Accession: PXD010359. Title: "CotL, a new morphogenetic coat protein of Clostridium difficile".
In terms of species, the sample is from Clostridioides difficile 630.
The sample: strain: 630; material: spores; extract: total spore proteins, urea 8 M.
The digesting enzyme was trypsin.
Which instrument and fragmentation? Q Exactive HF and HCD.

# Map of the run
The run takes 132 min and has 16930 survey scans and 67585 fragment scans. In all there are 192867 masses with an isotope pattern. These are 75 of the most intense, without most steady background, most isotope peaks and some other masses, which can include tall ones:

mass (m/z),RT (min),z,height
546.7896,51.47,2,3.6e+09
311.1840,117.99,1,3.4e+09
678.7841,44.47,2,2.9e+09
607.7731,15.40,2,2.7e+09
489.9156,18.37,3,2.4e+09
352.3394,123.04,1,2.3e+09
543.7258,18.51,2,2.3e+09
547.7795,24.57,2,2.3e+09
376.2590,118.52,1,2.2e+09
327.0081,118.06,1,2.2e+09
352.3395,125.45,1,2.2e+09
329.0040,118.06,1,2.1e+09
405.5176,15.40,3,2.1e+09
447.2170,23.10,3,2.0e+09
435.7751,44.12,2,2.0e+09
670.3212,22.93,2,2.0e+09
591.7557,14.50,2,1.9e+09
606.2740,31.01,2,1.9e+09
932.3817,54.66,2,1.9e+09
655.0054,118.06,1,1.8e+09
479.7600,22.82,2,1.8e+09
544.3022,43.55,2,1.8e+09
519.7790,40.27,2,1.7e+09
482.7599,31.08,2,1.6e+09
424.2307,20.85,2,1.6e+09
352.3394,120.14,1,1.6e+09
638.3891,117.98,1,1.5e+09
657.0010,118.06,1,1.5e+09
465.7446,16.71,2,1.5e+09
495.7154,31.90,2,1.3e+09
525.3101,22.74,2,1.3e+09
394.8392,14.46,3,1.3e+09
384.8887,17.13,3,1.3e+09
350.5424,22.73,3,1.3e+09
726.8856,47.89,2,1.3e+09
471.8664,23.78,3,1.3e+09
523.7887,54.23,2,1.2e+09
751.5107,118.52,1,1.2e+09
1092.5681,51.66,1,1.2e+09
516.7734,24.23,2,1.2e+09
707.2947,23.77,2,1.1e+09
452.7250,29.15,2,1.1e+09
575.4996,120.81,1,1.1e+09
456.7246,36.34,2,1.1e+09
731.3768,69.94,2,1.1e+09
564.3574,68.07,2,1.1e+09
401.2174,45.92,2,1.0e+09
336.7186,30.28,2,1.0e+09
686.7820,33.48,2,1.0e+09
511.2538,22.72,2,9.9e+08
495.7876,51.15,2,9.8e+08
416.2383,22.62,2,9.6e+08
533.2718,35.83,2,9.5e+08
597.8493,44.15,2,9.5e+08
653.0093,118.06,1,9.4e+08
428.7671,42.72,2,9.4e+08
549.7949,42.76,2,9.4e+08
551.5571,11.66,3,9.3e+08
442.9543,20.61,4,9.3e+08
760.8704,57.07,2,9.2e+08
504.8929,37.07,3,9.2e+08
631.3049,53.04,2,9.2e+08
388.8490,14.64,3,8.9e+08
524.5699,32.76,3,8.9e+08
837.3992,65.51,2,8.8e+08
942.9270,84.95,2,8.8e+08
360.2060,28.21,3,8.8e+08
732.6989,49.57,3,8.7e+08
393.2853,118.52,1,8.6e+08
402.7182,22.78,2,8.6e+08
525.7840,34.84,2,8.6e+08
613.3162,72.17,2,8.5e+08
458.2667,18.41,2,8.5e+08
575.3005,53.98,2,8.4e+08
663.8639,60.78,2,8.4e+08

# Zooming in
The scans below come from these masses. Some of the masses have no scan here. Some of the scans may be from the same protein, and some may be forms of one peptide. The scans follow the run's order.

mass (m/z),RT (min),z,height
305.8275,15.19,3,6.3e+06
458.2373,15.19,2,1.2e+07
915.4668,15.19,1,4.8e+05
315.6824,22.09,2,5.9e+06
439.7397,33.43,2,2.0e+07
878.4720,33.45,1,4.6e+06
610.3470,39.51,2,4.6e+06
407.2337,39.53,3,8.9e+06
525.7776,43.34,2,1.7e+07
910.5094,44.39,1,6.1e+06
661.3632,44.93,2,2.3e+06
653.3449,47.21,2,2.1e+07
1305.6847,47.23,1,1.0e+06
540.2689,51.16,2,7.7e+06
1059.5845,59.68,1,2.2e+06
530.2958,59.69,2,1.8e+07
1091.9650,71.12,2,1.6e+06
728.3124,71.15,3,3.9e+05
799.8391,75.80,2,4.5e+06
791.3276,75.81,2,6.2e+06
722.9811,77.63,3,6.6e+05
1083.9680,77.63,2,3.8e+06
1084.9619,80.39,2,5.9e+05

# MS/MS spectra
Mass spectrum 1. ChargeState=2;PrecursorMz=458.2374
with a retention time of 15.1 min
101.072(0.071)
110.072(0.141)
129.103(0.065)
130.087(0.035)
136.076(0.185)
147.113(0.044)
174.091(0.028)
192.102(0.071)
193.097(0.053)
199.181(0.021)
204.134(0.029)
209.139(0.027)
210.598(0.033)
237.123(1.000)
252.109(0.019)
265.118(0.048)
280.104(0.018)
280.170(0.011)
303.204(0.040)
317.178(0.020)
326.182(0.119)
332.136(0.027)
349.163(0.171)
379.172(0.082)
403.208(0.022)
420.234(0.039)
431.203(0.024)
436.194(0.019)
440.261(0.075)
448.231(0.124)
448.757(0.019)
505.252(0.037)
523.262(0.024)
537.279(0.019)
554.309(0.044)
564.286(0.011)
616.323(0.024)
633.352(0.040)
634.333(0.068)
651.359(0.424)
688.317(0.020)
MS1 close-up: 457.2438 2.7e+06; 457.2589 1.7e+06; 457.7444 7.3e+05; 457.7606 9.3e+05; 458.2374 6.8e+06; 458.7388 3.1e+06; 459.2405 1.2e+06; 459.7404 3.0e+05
Annotated peaks:
- y1, 147.113
- y2, 204.134
- y3, 303.204
- y4, 440.261
- y5, 554.309
- y6, 651.359
- y6++, 326.182
- b2, 265.118
- y1-H2O, 129.103
- y1-NH3, 130.087
- y5-NH3, 537.279
- y6-NH3, 634.333
- a2, 237.123
- NH internal, 252.109
- PNH internal, 349.163
- PNHV internal, 448.231
- PNHVG internal, 505.252
- imm(H), 110.072
- imm(Y), 136.076
Candidate peptides:
#1 TYPNHVGK (confidence 99%)
From: Iron-dependent hydrogenase (CD630_08930, Q18A87)

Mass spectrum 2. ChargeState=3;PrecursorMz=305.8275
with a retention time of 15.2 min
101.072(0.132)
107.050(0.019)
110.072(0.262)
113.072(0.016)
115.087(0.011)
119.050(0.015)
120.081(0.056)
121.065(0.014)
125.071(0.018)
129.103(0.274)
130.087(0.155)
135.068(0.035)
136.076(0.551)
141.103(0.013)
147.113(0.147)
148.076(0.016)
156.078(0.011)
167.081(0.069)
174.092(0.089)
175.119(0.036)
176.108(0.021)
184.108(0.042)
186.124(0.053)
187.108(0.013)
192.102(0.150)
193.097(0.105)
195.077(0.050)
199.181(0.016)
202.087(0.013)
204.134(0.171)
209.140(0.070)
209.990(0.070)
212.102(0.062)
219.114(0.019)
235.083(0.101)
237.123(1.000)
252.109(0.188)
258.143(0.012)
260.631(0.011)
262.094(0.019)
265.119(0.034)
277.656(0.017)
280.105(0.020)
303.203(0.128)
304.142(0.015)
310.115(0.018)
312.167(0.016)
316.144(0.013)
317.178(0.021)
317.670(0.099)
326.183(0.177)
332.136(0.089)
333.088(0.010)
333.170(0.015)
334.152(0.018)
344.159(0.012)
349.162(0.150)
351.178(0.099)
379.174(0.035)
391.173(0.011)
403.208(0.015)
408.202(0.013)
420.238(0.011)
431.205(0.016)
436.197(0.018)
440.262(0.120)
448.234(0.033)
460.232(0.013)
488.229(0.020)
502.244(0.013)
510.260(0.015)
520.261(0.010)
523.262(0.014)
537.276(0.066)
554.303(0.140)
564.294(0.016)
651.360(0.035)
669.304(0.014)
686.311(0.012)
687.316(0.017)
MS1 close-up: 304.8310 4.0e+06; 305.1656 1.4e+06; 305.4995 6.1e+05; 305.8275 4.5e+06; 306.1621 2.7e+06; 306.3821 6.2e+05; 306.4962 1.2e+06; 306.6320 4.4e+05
Same neutral mass as scan 1, at another charge and at about the same time. The peaks in common include scan 1's b2, y1, y2, y3, y4, y5, y6 and y6++.
Annotated peaks:
- y1, 147.113
- y2, 204.134
- y3, 303.203
- y4, 440.262
- y5, 554.303
- y5++, 277.656
- y6, 651.360
- y6++, 326.183
- b2, 265.119
- y1-H2O, 129.103
- y1-NH3, 130.087
- y2-H2O, 186.124
- y2-NH3, 187.108
- y5-NH3, 537.276
- y6-NH3++, 317.670
- b3-H2O, 344.159
- a2, 237.123
- PN-CO internal, 184.108
- PN internal, 212.102
- NH internal, 252.109
- PNH internal, 349.162
- NHV internal, 351.178
- NHVG internal, 408.202
- PNHV internal, 448.234
- imm(H), 110.072
- imm(Y), 136.076
Candidate peptides:
#1 TYPNHVGK (confidence 99%)
From: Iron-dependent hydrogenase (CD630_08930, Q18A87)

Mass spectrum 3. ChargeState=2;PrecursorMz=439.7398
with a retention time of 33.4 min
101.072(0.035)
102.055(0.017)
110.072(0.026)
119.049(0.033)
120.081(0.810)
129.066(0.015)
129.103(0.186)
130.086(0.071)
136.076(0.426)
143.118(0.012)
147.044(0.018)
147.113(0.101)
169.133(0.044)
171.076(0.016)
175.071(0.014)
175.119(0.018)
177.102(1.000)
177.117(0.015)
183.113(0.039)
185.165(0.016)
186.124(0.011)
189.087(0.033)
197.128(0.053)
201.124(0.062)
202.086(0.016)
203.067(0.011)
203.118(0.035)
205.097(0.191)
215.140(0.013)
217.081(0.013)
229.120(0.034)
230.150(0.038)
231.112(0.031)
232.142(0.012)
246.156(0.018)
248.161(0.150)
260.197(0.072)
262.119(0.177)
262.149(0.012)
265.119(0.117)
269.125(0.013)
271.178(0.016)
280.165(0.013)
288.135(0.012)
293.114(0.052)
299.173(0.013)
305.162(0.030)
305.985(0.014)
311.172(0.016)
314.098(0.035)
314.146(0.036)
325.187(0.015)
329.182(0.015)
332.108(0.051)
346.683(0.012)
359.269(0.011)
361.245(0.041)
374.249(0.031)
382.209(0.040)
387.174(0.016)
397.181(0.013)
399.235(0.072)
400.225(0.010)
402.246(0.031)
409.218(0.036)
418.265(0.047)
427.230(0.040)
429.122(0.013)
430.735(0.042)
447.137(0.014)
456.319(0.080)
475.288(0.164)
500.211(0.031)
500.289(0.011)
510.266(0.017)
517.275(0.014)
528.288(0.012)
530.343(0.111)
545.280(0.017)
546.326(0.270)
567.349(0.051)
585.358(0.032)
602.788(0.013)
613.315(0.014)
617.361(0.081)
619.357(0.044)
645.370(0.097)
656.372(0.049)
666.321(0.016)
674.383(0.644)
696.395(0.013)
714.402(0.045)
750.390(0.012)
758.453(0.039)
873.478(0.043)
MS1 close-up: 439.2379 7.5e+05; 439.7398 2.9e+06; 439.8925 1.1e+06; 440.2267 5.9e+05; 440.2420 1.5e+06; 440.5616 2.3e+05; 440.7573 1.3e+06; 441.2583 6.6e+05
Annotated peaks:
- y1, 147.113
- y2, 248.161
- y3, 361.245
- y4, 418.265
- y5, 475.288
- y6, 546.326
- y7, 617.361
- y8, 674.383
- b2, 205.097
- b3, 262.119
- y1-H2O, 129.103
- y1-NH3, 130.086
- y2-H2O, 230.150
- y8-H2O, 656.372
- y8-NH3++, 329.182
- b8-H2O, 613.315
- a2, 177.102
- precursor-H2O++, 430.735
- GA-CO internal, 101.072
- GA internal, 129.066
- LT-H2O internal, 197.128
- LT internal, 215.140
- AGGL internal, 299.173
- imm(F), 120.081
Candidate peptides:
#1 GFGAAGGLTK (confidence 99%)
From: Iron-dependent hydrogenase (CD630_08930, Q18A87)

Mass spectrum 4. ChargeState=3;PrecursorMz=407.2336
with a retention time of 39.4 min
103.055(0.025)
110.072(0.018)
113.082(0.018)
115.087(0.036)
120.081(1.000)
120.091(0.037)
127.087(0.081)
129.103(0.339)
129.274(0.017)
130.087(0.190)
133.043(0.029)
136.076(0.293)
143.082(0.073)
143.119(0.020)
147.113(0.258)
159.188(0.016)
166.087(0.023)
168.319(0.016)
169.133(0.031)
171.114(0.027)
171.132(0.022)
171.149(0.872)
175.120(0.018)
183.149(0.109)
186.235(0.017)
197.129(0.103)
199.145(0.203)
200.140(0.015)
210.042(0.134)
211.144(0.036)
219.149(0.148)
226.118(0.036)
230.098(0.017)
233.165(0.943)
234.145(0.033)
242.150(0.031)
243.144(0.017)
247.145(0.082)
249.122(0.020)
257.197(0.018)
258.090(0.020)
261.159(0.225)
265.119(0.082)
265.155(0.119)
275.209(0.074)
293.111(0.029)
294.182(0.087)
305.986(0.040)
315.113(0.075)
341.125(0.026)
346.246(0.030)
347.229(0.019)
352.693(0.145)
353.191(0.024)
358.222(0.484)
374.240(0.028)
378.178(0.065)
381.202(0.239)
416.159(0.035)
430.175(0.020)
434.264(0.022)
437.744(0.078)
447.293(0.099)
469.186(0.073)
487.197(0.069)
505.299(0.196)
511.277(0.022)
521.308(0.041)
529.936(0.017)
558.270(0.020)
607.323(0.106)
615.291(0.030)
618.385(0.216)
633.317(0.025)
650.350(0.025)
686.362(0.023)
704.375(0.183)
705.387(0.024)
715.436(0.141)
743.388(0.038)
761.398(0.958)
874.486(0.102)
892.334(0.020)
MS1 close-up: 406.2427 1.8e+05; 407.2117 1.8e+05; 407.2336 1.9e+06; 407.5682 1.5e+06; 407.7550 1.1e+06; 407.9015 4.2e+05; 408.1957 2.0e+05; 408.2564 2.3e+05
Annotated peaks:
- y1, 147.113
- y2, 275.209
- y3, 346.246
- y4, 447.293
- y5, 607.323
- y6, 704.375
- y6++, 352.693
- y7, 761.398
- y7++, 381.202
- y8, 874.486
- y8++, 437.744
- y9++, 511.277
- b2, 199.145
- y1-H2O, 129.103
- y1-NH3, 130.087
- y2-H2O, 257.197
- y6-H2O, 686.362
- y7-H2O, 743.388
- a2, 171.149
- IG-CO internal, 143.119
- IG internal, 171.114
- AK internal, 200.140
- VF-CO internal, 219.149
- PC(cam)-CO internal, 230.098
- FI-CO internal, 233.165
- VF internal, 247.145
- PC(cam) internal, 258.090
- FI internal, 261.159
- GPC(cam) internal, 315.113
- GPC(cam)T internal, 416.159
- PC(cam)TA internal, 430.175
- PC(cam)TAK internal, 558.270
- imm(F), 120.081
- imm(C(cam)), 133.043
Candidate peptides:
#1 VVFIGPC(cam)TAKK (confidence 99%)
From: Iron-dependent hydrogenase (CD630_08930, Q18A87)

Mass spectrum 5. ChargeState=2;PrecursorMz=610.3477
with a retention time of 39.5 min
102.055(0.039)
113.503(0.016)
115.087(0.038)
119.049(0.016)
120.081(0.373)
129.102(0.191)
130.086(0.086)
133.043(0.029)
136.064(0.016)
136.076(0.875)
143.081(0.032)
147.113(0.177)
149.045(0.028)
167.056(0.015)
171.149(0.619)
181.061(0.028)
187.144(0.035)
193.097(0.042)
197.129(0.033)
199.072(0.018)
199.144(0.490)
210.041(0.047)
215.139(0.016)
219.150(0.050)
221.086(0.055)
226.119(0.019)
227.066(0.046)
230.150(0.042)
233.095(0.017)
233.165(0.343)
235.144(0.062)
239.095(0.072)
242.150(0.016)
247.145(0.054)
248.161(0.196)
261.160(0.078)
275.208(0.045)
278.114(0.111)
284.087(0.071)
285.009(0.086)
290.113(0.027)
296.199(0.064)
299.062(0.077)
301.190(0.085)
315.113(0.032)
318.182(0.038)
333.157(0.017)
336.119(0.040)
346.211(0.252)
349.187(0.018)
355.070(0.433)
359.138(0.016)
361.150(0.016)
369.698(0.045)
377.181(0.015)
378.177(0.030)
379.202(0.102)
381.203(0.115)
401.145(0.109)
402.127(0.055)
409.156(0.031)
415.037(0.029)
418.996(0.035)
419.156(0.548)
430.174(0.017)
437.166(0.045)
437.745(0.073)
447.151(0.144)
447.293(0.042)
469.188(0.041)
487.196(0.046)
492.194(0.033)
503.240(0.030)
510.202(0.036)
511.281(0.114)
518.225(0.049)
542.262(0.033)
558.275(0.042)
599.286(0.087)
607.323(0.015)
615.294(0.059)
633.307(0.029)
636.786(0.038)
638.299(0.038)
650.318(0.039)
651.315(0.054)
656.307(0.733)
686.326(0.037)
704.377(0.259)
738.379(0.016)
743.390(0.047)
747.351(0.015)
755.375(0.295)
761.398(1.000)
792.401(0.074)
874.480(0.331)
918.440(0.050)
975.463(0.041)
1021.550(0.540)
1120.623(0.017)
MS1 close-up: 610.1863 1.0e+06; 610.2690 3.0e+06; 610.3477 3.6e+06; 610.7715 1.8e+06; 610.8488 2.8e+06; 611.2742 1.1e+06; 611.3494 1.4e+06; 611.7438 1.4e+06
Same neutral mass as scan 4, at another charge and at about the same time. The peaks in common include scan 4's y4, y5, y6, y7, y7++, y8, y8++ and y9++.
Annotated peaks:
- y1, 147.113
- y2, 275.208
- y4, 447.293
- y5, 607.323
- y6, 704.377
- y7, 761.398
- y7++, 381.203
- y8, 874.480
- y8++, 437.745
- y9, 1021.550
- y9++, 511.281
- y10, 1120.623
- b2, 199.144
- b3, 346.211
- y1-H2O, 129.102
- y1-NH3, 130.086
- y7-H2O, 743.390
- a2, 171.149
- VF-CO internal, 219.150
- FI-CO internal, 233.165
- VF internal, 247.145
- FI internal, 261.160
- GPC(cam) internal, 315.113
- FIG internal, 318.182
- PC(cam)T internal, 359.138
- PC(cam)TA internal, 430.174
- PC(cam)TAK internal, 558.275
- imm(F), 120.081
- imm(C(cam)), 133.043
Candidate peptides:
#1 VVFIGPC(cam)TAKK (confidence 99%)
From: Iron-dependent hydrogenase (CD630_08930, Q18A87)

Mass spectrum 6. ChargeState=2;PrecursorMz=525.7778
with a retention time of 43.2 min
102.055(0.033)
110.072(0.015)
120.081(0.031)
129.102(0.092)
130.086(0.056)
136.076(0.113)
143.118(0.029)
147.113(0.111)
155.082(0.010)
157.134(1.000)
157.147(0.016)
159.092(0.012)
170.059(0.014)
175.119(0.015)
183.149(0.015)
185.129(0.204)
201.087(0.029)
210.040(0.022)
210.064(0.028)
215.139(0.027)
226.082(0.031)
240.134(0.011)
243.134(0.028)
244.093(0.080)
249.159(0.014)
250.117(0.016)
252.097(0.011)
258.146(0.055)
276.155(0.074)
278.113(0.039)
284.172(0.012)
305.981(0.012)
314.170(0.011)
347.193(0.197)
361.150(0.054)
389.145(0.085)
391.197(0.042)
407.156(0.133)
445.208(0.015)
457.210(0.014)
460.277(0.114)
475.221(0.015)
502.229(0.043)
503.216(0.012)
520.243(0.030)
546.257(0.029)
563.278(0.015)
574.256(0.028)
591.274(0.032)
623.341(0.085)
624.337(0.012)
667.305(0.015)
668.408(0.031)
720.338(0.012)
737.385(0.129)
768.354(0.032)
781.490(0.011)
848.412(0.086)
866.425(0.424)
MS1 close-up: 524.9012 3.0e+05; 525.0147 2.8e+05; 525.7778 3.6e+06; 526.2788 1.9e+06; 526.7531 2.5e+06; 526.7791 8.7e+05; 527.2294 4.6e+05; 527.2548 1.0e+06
Annotated peaks:
- y1, 147.113
- y2, 276.155
- y3, 347.193
- y4, 460.277
- y5, 623.341
- y6, 737.385
- y7, 866.425
- b2, 185.129
- b3, 314.170
- b5, 591.274
- y1-H2O, 129.102
- y1-NH3, 130.086
- y2-H2O, 258.146
- y7-H2O, 848.412
- b5-NH3, 574.256
- a2, 157.134
- AE internal, 201.087
- IE-CO internal, 215.139
- EN-H2O internal, 226.082
- IE internal, 243.134
- EN internal, 244.093
- NY-CO internal, 250.117
- NY internal, 278.113
- ENY-H2O internal, 389.145
- NYL internal, 391.197
- ENY internal, 407.156
- IENY internal, 520.243
- imm(E), 102.055
- imm(Y), 136.076
Candidate peptides:
#1 AIENYLAEK (confidence 99%)
From: Iron-dependent hydrogenase (CD630_08930, Q18A87)

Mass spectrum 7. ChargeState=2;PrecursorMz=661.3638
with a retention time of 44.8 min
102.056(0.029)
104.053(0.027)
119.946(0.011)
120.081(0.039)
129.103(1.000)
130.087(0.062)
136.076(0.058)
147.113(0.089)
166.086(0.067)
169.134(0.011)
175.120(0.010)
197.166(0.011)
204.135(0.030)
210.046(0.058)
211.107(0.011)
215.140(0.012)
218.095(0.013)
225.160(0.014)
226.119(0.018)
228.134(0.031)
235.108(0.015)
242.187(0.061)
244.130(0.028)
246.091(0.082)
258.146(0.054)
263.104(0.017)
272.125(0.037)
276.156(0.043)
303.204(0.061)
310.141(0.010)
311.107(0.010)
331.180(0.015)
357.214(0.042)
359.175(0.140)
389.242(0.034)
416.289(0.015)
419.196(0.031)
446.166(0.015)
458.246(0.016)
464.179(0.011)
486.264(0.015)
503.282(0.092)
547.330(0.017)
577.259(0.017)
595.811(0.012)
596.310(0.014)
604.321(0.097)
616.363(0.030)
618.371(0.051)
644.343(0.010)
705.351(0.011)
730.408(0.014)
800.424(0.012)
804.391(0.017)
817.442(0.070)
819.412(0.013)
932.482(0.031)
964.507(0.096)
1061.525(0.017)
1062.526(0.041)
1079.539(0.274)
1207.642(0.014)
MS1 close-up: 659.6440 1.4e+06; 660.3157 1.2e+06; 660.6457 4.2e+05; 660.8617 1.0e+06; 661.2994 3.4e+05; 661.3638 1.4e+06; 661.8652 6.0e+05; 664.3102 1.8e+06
Annotated peaks:
- y1, 147.113
- y2, 276.156
- y3, 389.242
- y4, 503.282
- y5, 616.363
- y6, 730.408
- y7, 817.442
- y8, 964.507
- y9, 1079.539
- y10, 1207.642
- y10++, 604.321
- b2, 242.187
- b3, 357.214
- b6, 705.351
- b8, 932.482
- y1-H2O, 129.103
- y1-NH3, 130.087
- y2-H2O, 258.146
- y9-H2O, 1061.525
- y10-NH3++, 595.811
- b2-NH3, 225.160
- b7-H2O, 800.424
- DFSN internal, 464.179
- imm(E), 102.056
- imm(F), 120.081
- y10-NH3++ isotope, 596.310
- y9-H2O isotope, 1062.526
Candidate peptides:
#1 IKDFSNINLEK with an M+1 precursor (confidence 99%)
From: Iron-dependent hydrogenase (CD630_08930, Q18A87)

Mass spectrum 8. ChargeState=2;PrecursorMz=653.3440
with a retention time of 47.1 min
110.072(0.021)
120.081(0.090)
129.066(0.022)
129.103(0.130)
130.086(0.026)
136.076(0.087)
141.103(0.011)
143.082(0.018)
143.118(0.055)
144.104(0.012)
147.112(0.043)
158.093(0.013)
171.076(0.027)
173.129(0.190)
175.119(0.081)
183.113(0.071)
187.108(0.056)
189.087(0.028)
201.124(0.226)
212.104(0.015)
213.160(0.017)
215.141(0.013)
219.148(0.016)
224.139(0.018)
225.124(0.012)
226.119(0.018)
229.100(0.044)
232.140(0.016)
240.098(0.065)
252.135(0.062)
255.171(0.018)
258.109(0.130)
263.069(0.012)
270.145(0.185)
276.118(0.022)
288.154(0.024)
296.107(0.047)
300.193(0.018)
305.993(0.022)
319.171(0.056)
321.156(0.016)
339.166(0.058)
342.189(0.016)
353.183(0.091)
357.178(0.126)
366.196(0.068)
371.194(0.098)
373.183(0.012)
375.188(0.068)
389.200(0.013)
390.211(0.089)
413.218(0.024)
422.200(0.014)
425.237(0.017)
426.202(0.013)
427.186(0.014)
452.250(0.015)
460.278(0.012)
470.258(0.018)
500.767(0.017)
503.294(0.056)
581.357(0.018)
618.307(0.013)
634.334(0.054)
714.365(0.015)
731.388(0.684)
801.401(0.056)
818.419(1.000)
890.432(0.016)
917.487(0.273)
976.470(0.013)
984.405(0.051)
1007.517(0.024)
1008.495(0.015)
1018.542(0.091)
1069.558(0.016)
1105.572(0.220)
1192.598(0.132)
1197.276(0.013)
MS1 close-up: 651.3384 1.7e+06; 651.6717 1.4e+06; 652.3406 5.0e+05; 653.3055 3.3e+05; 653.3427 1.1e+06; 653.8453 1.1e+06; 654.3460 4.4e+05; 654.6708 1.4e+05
Annotated peaks:
- y1, 175.119
- y2, 232.140
- y3, 319.171
- y4, 390.211
- y5, 503.294
- y6, 634.334
- y7, 731.388
- y7++, 366.196
- y8, 818.419
- y9, 917.487
- y10, 1018.542
- y11, 1105.572
- y12, 1192.598
- b2, 201.124
- b3, 288.154
- b4, 389.200
- y1-NH3, 158.093
- y4-NH3, 373.183
- y7-NH3, 714.365
- y10-H2O++, 500.767
- b2-H2O, 183.113
- b3-H2O, 270.145
- b4-H2O, 371.194
- b5-H2O, 470.258
- a2, 173.129
- ST-H2O internal, 171.076
- VS internal, 187.108
- ST internal, 189.087
- PM internal, 229.100
- SST-H2O internal, 258.109
- SST internal, 276.118
- SSTV internal, 375.188
Candidate peptides:
#1 ISSTVSPMIASGR (confidence 99%)
From: Iron-dependent hydrogenase (CD630_08930, Q18A87)

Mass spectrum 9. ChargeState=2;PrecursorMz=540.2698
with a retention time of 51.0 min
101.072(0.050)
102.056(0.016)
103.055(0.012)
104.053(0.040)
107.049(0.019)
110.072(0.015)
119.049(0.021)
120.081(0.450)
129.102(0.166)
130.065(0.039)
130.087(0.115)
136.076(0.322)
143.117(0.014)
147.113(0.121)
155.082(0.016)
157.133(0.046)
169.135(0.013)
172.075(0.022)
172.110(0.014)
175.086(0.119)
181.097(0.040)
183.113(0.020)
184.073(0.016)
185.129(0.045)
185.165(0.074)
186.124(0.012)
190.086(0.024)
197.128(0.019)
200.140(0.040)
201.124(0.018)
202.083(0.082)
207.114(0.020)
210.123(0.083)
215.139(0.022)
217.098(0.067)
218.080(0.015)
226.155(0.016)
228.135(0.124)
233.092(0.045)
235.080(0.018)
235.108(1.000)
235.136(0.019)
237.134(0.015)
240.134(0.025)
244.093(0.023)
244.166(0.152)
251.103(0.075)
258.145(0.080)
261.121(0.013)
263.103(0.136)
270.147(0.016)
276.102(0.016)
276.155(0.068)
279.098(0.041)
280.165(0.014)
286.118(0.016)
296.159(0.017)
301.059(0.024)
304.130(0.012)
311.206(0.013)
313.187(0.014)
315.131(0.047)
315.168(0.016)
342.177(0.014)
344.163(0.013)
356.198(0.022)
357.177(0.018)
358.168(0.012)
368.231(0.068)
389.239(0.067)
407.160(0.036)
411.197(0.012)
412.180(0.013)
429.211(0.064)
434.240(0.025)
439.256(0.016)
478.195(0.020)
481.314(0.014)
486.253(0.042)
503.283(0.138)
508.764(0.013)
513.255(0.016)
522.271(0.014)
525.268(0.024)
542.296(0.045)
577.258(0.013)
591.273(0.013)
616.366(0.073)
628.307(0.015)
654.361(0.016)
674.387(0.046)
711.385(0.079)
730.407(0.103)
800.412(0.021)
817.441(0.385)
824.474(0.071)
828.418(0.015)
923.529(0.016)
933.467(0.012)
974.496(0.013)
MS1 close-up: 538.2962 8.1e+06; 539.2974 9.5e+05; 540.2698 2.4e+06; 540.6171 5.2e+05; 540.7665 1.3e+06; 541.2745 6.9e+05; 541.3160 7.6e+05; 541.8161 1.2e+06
Annotated peaks:
- y1, 147.113
- y2, 276.155
- y3, 389.239
- y4, 503.283
- y5, 616.366
- y6, 730.407
- y7, 817.441
- b2, 263.103
- b5, 577.258
- y1-H2O, 129.102
- y1-NH3, 130.087
- y2-H2O, 258.145
- y4-NH3, 486.253
- y7-NH3, 800.412
- a2, 235.108
- SN-H2O internal, 184.073
- NI-CO internal, 200.140
- SN internal, 202.083
- NI internal, 228.135
- SNI internal, 315.168
- NIN internal, 342.177
- NLE internal, 357.177
- SNIN internal, 429.211
- imm(E), 102.056
- imm(F), 120.081
Candidate peptides:
#1 DFSNINLEK (confidence 99%)
From: Iron-dependent hydrogenase (CD630_08930, Q18A87)

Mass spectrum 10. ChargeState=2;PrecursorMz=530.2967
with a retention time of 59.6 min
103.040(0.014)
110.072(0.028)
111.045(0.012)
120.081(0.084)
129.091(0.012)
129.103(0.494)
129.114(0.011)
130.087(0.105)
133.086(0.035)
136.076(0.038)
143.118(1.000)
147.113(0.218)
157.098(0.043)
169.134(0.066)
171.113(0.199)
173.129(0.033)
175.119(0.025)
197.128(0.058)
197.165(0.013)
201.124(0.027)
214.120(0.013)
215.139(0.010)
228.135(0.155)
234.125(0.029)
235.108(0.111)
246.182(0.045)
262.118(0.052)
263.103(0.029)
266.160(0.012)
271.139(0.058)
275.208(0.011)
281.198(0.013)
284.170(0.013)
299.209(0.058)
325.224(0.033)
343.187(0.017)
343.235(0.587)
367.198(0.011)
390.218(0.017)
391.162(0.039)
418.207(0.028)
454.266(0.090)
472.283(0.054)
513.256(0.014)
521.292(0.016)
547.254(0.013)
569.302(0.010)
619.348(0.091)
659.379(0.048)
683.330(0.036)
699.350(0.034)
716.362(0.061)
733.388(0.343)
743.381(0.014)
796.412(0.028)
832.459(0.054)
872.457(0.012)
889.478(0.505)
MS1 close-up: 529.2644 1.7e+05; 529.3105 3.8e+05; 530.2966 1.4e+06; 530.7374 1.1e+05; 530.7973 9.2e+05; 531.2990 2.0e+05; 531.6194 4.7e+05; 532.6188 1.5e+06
Annotated peaks:
- y1, 147.113
- y2, 246.182
- y3, 343.235
- y5, 619.348
- y6, 733.388
- y6++, 367.198
- y7, 832.459
- y8, 889.478
- b2, 171.113
- b3, 228.135
- y1-H2O, 129.103
- y1-NH3, 130.087
- y3-H2O, 325.224
- y4-H2O, 454.266
- y6-NH3, 716.362
- y8-NH3, 872.457
- b7-H2O, 699.350
- a2, 143.118
- precursor-H2O++, 521.292
- GV internal, 157.098
- PV-CO internal, 169.134
- PV internal, 197.128
- VN internal, 214.120
- NF-CO internal, 234.125
- NF internal, 262.118
- GVN internal, 271.139
- NFE internal, 391.162
- GVNF internal, 418.207
- imm(F), 120.081
Candidate peptides:
#1 GIGVNFEPVK (confidence 99%)
From: Iron-dependent hydrogenase (CD630_08930, Q18A87)

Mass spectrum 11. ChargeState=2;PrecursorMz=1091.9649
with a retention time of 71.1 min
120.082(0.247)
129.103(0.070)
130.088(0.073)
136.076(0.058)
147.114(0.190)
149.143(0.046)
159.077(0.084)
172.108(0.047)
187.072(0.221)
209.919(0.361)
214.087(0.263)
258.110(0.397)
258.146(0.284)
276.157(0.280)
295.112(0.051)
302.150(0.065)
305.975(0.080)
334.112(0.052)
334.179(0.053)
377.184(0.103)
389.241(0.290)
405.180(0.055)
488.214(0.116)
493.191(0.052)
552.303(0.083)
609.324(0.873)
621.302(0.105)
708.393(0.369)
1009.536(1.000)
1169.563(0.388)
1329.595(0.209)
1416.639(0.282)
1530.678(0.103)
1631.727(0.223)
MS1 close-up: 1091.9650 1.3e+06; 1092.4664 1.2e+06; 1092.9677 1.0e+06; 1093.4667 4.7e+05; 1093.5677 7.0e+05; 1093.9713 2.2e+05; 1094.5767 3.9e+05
Annotated peaks:
- y1, 147.114
- y2, 276.157
- y3, 389.241
- y4, 552.303
- y5, 609.324
- y6, 708.393
- y9, 1009.536
- y10, 1169.563
- y11, 1329.595
- y12, 1416.639
- y13, 1530.678
- y14, 1631.727
- b2, 187.072
- b3, 258.110
- b4, 405.180
- y1-H2O, 129.103
- y1-NH3, 130.088
- y2-H2O, 258.146
- b5-CH4SO, 488.214
- a2, 159.077
- a4, 377.184
- FM(ox) internal, 295.112
- PGF internal, 302.150
- GYI internal, 334.179
- PGFVGY internal, 621.302
- imm(F), 120.082
- imm(Y), 136.076
Candidate peptides:
#1 GEAFM(ox)TNSC(cam)C(cam)PGFVGYIEK (confidence 99%)
From: Iron-dependent hydrogenase (CD630_08930, Q18A87)

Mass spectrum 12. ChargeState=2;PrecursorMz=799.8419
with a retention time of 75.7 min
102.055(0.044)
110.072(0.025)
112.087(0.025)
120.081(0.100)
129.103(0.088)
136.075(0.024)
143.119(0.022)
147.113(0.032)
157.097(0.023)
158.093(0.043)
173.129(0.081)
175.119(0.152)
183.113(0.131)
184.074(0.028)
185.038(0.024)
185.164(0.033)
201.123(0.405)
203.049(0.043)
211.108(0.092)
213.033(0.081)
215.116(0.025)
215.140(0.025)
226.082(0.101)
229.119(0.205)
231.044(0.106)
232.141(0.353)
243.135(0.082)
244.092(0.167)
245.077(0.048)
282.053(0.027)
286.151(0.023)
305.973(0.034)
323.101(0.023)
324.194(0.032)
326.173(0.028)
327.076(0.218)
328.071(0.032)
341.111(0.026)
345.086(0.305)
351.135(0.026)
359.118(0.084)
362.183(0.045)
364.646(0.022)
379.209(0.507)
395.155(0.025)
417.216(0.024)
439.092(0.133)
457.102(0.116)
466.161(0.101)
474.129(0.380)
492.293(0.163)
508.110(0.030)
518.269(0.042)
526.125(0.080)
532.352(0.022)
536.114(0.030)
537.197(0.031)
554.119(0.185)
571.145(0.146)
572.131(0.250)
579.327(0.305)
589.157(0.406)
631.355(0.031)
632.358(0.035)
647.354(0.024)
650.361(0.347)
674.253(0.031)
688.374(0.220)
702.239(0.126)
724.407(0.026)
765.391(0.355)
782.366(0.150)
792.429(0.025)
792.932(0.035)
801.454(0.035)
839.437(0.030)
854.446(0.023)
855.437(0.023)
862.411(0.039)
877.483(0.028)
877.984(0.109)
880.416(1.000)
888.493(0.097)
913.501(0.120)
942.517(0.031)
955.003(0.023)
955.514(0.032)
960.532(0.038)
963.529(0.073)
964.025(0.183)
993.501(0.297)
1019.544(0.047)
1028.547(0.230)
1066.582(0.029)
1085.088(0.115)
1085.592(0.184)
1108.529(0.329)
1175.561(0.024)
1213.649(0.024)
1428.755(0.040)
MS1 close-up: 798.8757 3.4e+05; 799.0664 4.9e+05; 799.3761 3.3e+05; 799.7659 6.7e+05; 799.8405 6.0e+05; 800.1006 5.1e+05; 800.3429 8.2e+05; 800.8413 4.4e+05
Annotated peaks:
- y1, 175.119
- y2, 232.141
- y3, 379.209
- y4, 492.293
- y5, 579.327
- y6, 650.361
- y7, 765.391
- y8, 880.416
- y9, 993.501
- y10, 1108.529
- y1-NH3, 158.093
- y2-NH3, 215.116
- y3-NH3, 362.183
- y6-H2O, 632.358
- y8-H2O, 862.411
- b3-NH3, 345.086
- b4-NH3, 474.129
- b5-NH3, 589.157
- b6-NH3, 702.239
- SI-CO internal, 173.129
- SI-H2O internal, 183.113
- SI internal, 201.123
- NE-H2O internal, 226.082
- NE internal, 244.092
- ED internal, 245.077
- NED-H2O internal, 341.111
- NED internal, 359.118
- imm(E), 102.055
- imm(R-NH3), 112.087
- imm(F), 120.081
Candidate peptides:
#1 C(cam)SNEDIDDASIFGR (confidence 99%)
From: Iron-dependent hydrogenase (CD630_08930, Q18A87)
Probably co-isolated: EVIETAGIRPEEIASIGITNQR, charge 3, m/z 799.43; its peaks: b2 229.119, y4 518.269, y5 631.355, y6 688.374, y7 801.454, y8 888.493

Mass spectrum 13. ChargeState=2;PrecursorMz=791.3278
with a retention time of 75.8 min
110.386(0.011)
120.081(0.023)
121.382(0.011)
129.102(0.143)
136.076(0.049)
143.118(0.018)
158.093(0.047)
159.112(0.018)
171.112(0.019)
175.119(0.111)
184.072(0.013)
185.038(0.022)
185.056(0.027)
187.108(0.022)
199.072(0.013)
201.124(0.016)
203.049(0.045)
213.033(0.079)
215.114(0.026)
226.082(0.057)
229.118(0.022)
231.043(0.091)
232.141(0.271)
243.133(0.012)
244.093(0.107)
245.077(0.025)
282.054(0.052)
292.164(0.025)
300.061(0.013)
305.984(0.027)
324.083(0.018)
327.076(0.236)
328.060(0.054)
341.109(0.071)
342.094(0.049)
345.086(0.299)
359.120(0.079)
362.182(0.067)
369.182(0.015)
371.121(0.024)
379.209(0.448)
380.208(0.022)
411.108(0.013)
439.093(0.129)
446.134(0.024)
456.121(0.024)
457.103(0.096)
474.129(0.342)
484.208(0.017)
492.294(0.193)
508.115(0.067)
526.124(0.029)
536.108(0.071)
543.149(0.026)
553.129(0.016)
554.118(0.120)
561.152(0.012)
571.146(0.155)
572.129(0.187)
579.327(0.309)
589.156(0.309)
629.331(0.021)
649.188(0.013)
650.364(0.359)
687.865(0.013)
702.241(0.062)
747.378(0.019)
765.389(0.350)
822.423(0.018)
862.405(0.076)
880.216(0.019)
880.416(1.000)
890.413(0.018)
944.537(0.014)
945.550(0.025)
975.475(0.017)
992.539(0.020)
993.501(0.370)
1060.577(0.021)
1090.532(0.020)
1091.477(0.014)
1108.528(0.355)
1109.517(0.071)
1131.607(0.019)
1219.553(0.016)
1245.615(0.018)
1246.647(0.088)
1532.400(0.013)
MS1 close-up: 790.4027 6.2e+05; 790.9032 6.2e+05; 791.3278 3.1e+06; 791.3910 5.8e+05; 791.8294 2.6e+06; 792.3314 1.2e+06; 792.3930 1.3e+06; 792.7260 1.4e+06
Against scan 12, this peptide measures about 17.03 Da lighter. Recurring here: scan 12's y3, y4, y5, y6, y7, y8, y9 and y10.
Annotated peaks:
- y1, 175.119
- y2, 232.141
- y3, 379.209
- y4, 492.294
- y5, 579.327
- y6, 650.364
- y7, 765.389
- y8, 880.416
- y9, 993.501
- y10, 1108.528
- b2, 231.043
- b3, 345.086
- b4, 474.129
- b5, 589.156
- b6, 702.241
- y1-NH3, 158.093
- y2-NH3, 215.114
- y3-NH3, 362.182
- y7-H2O, 747.378
- y8-H2O, 862.405
- y11-H2O, 1219.553
- b2-H2O, 213.033
- b3-H2O, 327.076
- b3-NH3, 328.060
- b4-H2O, 456.121
- b4-NH3, 457.103
- b5-H2O, 571.146
- b5-NH3, 572.129
- a2, 203.049
- a4, 446.134
- SI internal, 201.124
- NE-H2O internal, 226.082
- DI internal, 229.118
- NE internal, 244.093
- ED internal, 245.077
- NED-H2O internal, 341.109
- NED internal, 359.120
- imm(F), 120.081
Candidate peptides:
#1 C(pyrocam)SNEDIDDASIFGR (confidence 75%)
#2 anything else (confidence 25%)
From: Iron-dependent hydrogenase (CD630_08930, Q18A87), if the peptide is right

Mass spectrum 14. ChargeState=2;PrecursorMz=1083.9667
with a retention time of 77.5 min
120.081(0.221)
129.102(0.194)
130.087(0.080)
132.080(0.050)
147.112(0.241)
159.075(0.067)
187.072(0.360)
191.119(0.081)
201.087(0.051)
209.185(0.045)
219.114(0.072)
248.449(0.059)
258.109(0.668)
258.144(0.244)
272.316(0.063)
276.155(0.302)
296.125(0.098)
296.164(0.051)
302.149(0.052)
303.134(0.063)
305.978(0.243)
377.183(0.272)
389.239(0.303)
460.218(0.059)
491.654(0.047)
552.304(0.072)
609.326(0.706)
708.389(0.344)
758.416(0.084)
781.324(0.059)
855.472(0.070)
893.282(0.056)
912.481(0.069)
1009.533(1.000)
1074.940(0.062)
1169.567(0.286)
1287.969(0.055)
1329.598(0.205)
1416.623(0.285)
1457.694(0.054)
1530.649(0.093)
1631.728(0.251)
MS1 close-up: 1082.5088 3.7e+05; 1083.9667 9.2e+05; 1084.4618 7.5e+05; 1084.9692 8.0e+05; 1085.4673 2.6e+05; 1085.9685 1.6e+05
Relative to scan 11, the neutral mass is about 16.00 Da lighter. The peaks in common include that scan's y5, y6, y9, y10, y11, y12, y13 and y14.
Annotated peaks:
- y1, 147.112
- y2, 276.155
- y3, 389.239
- y4, 552.304
- y5, 609.326
- y6, 708.389
- y7, 855.472
- y8, 912.481
- y9, 1009.533
- y10, 1169.567
- y11, 1329.598
- y12, 1416.623
- y13, 1530.649
- y14, 1631.728
- b2, 187.072
- b3, 258.109
- y1-H2O, 129.102
- y1-NH3, 130.087
- y2-H2O, 258.144
- a2, 159.075
- AF-CO internal, 191.119
- EA internal, 201.087
- AF internal, 219.114
- PGF internal, 302.149
- imm(F), 120.081
Candidate peptides:
#1 GEAFMTNSC(cam)C(cam)PGFVGYIEK (confidence 99%)
From: Iron-dependent hydrogenase (CD630_08930, Q18A87)

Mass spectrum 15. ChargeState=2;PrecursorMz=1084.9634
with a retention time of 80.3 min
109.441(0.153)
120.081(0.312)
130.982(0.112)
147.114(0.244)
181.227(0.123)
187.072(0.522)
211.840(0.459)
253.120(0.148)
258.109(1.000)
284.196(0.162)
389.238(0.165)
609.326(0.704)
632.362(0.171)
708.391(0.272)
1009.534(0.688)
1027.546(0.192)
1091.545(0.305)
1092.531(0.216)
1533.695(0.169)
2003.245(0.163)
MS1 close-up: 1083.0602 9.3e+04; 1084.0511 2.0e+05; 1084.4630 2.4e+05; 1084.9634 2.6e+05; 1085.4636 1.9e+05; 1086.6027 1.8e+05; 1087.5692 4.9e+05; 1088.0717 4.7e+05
Annotated peaks:
- y1, 147.114
- y3, 389.238
- y5, 609.326
- y6, 708.391
- y9, 1009.534
- b2, 187.072
- b3, 258.109
- imm(F), 120.081
Candidate peptides:
#1 GEAFMTN(deam)SC(cam)C(cam)PGFVGYIEK with an M+1 precursor (confidence 80%)
#2 GEAFMTNSC(cam)C(cam)PGFVGYIEK with an M+2 precursor (confidence 10%)
The extra dalton could be deamidation or an isotope peak.
From: Iron-dependent hydrogenase (CD630_08930, Q18A87)

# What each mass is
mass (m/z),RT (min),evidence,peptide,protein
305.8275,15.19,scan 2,TYPNHVGK,Iron-dependent hydrogenase (Q18A87)
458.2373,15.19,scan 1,TYPNHVGK,Iron-dependent hydrogenase (Q18A87)
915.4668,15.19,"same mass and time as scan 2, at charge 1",TYPNHVGK,Iron-dependent hydrogenase (Q18A87)
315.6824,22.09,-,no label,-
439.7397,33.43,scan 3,GFGAAGGLTK,Iron-dependent hydrogenase (Q18A87)
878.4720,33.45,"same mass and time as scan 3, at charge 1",GFGAAGGLTK,Iron-dependent hydrogenase (Q18A87)
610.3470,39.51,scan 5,VVFIGPC(cam)TAKK,Iron-dependent hydrogenase (Q18A87)
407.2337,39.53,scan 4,VVFIGPC(cam)TAKK,Iron-dependent hydrogenase (Q18A87)
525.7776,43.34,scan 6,AIENYLAEK,Iron-dependent hydrogenase (Q18A87)
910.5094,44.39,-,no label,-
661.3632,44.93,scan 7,IKDFSNINLEK with an M+1 precursor,Iron-dependent hydrogenase (Q18A87)
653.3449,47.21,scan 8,ISSTVSPMIASGR,Iron-dependent hydrogenase (Q18A87)
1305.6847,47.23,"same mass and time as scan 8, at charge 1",ISSTVSPMIASGR,Iron-dependent hydrogenase (Q18A87)
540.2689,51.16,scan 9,DFSNINLEK,Iron-dependent hydrogenase (Q18A87)
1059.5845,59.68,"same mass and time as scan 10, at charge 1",GIGVNFEPVK,Iron-dependent hydrogenase (Q18A87)
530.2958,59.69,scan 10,GIGVNFEPVK,Iron-dependent hydrogenase (Q18A87)
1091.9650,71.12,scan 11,GEAFM(ox)TNSC(cam)C(cam)PGFVGYIEK,Iron-dependent hydrogenase (Q18A87)
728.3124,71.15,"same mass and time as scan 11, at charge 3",GEAFM(ox)TNSC(cam)C(cam)PGFVGYIEK,Iron-dependent hydrogenase (Q18A87)
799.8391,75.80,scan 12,C(cam)SNEDIDDASIFGR,Iron-dependent hydrogenase (Q18A87)
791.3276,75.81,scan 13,C(pyrocam)SNEDIDDASIFGR (uncertain),"Iron-dependent hydrogenase (Q18A87), if the peptide is right"
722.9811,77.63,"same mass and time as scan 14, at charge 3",GEAFMTNSC(cam)C(cam)PGFVGYIEK,Iron-dependent hydrogenase (Q18A87)
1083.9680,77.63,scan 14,GEAFMTNSC(cam)C(cam)PGFVGYIEK,Iron-dependent hydrogenase (Q18A87)
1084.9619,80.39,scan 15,GEAFMTN(deam)SC(cam)C(cam)PGFVGYIEK with an M+1 precursor (uncertain),Iron-dependent hydrogenase (Q18A87)

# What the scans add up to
- Scans 1, 2, 3, 4, 5, 6, 7, 8, 9, 10, 11, 12, 14 and 15: 10 peptides of Iron-dependent hydrogenase (CD630_08930, Q18A87). These scans cover residues 281-320, 331-341, 376-418 and 486-496 of its 496 residues. Scan 13 may belong here too.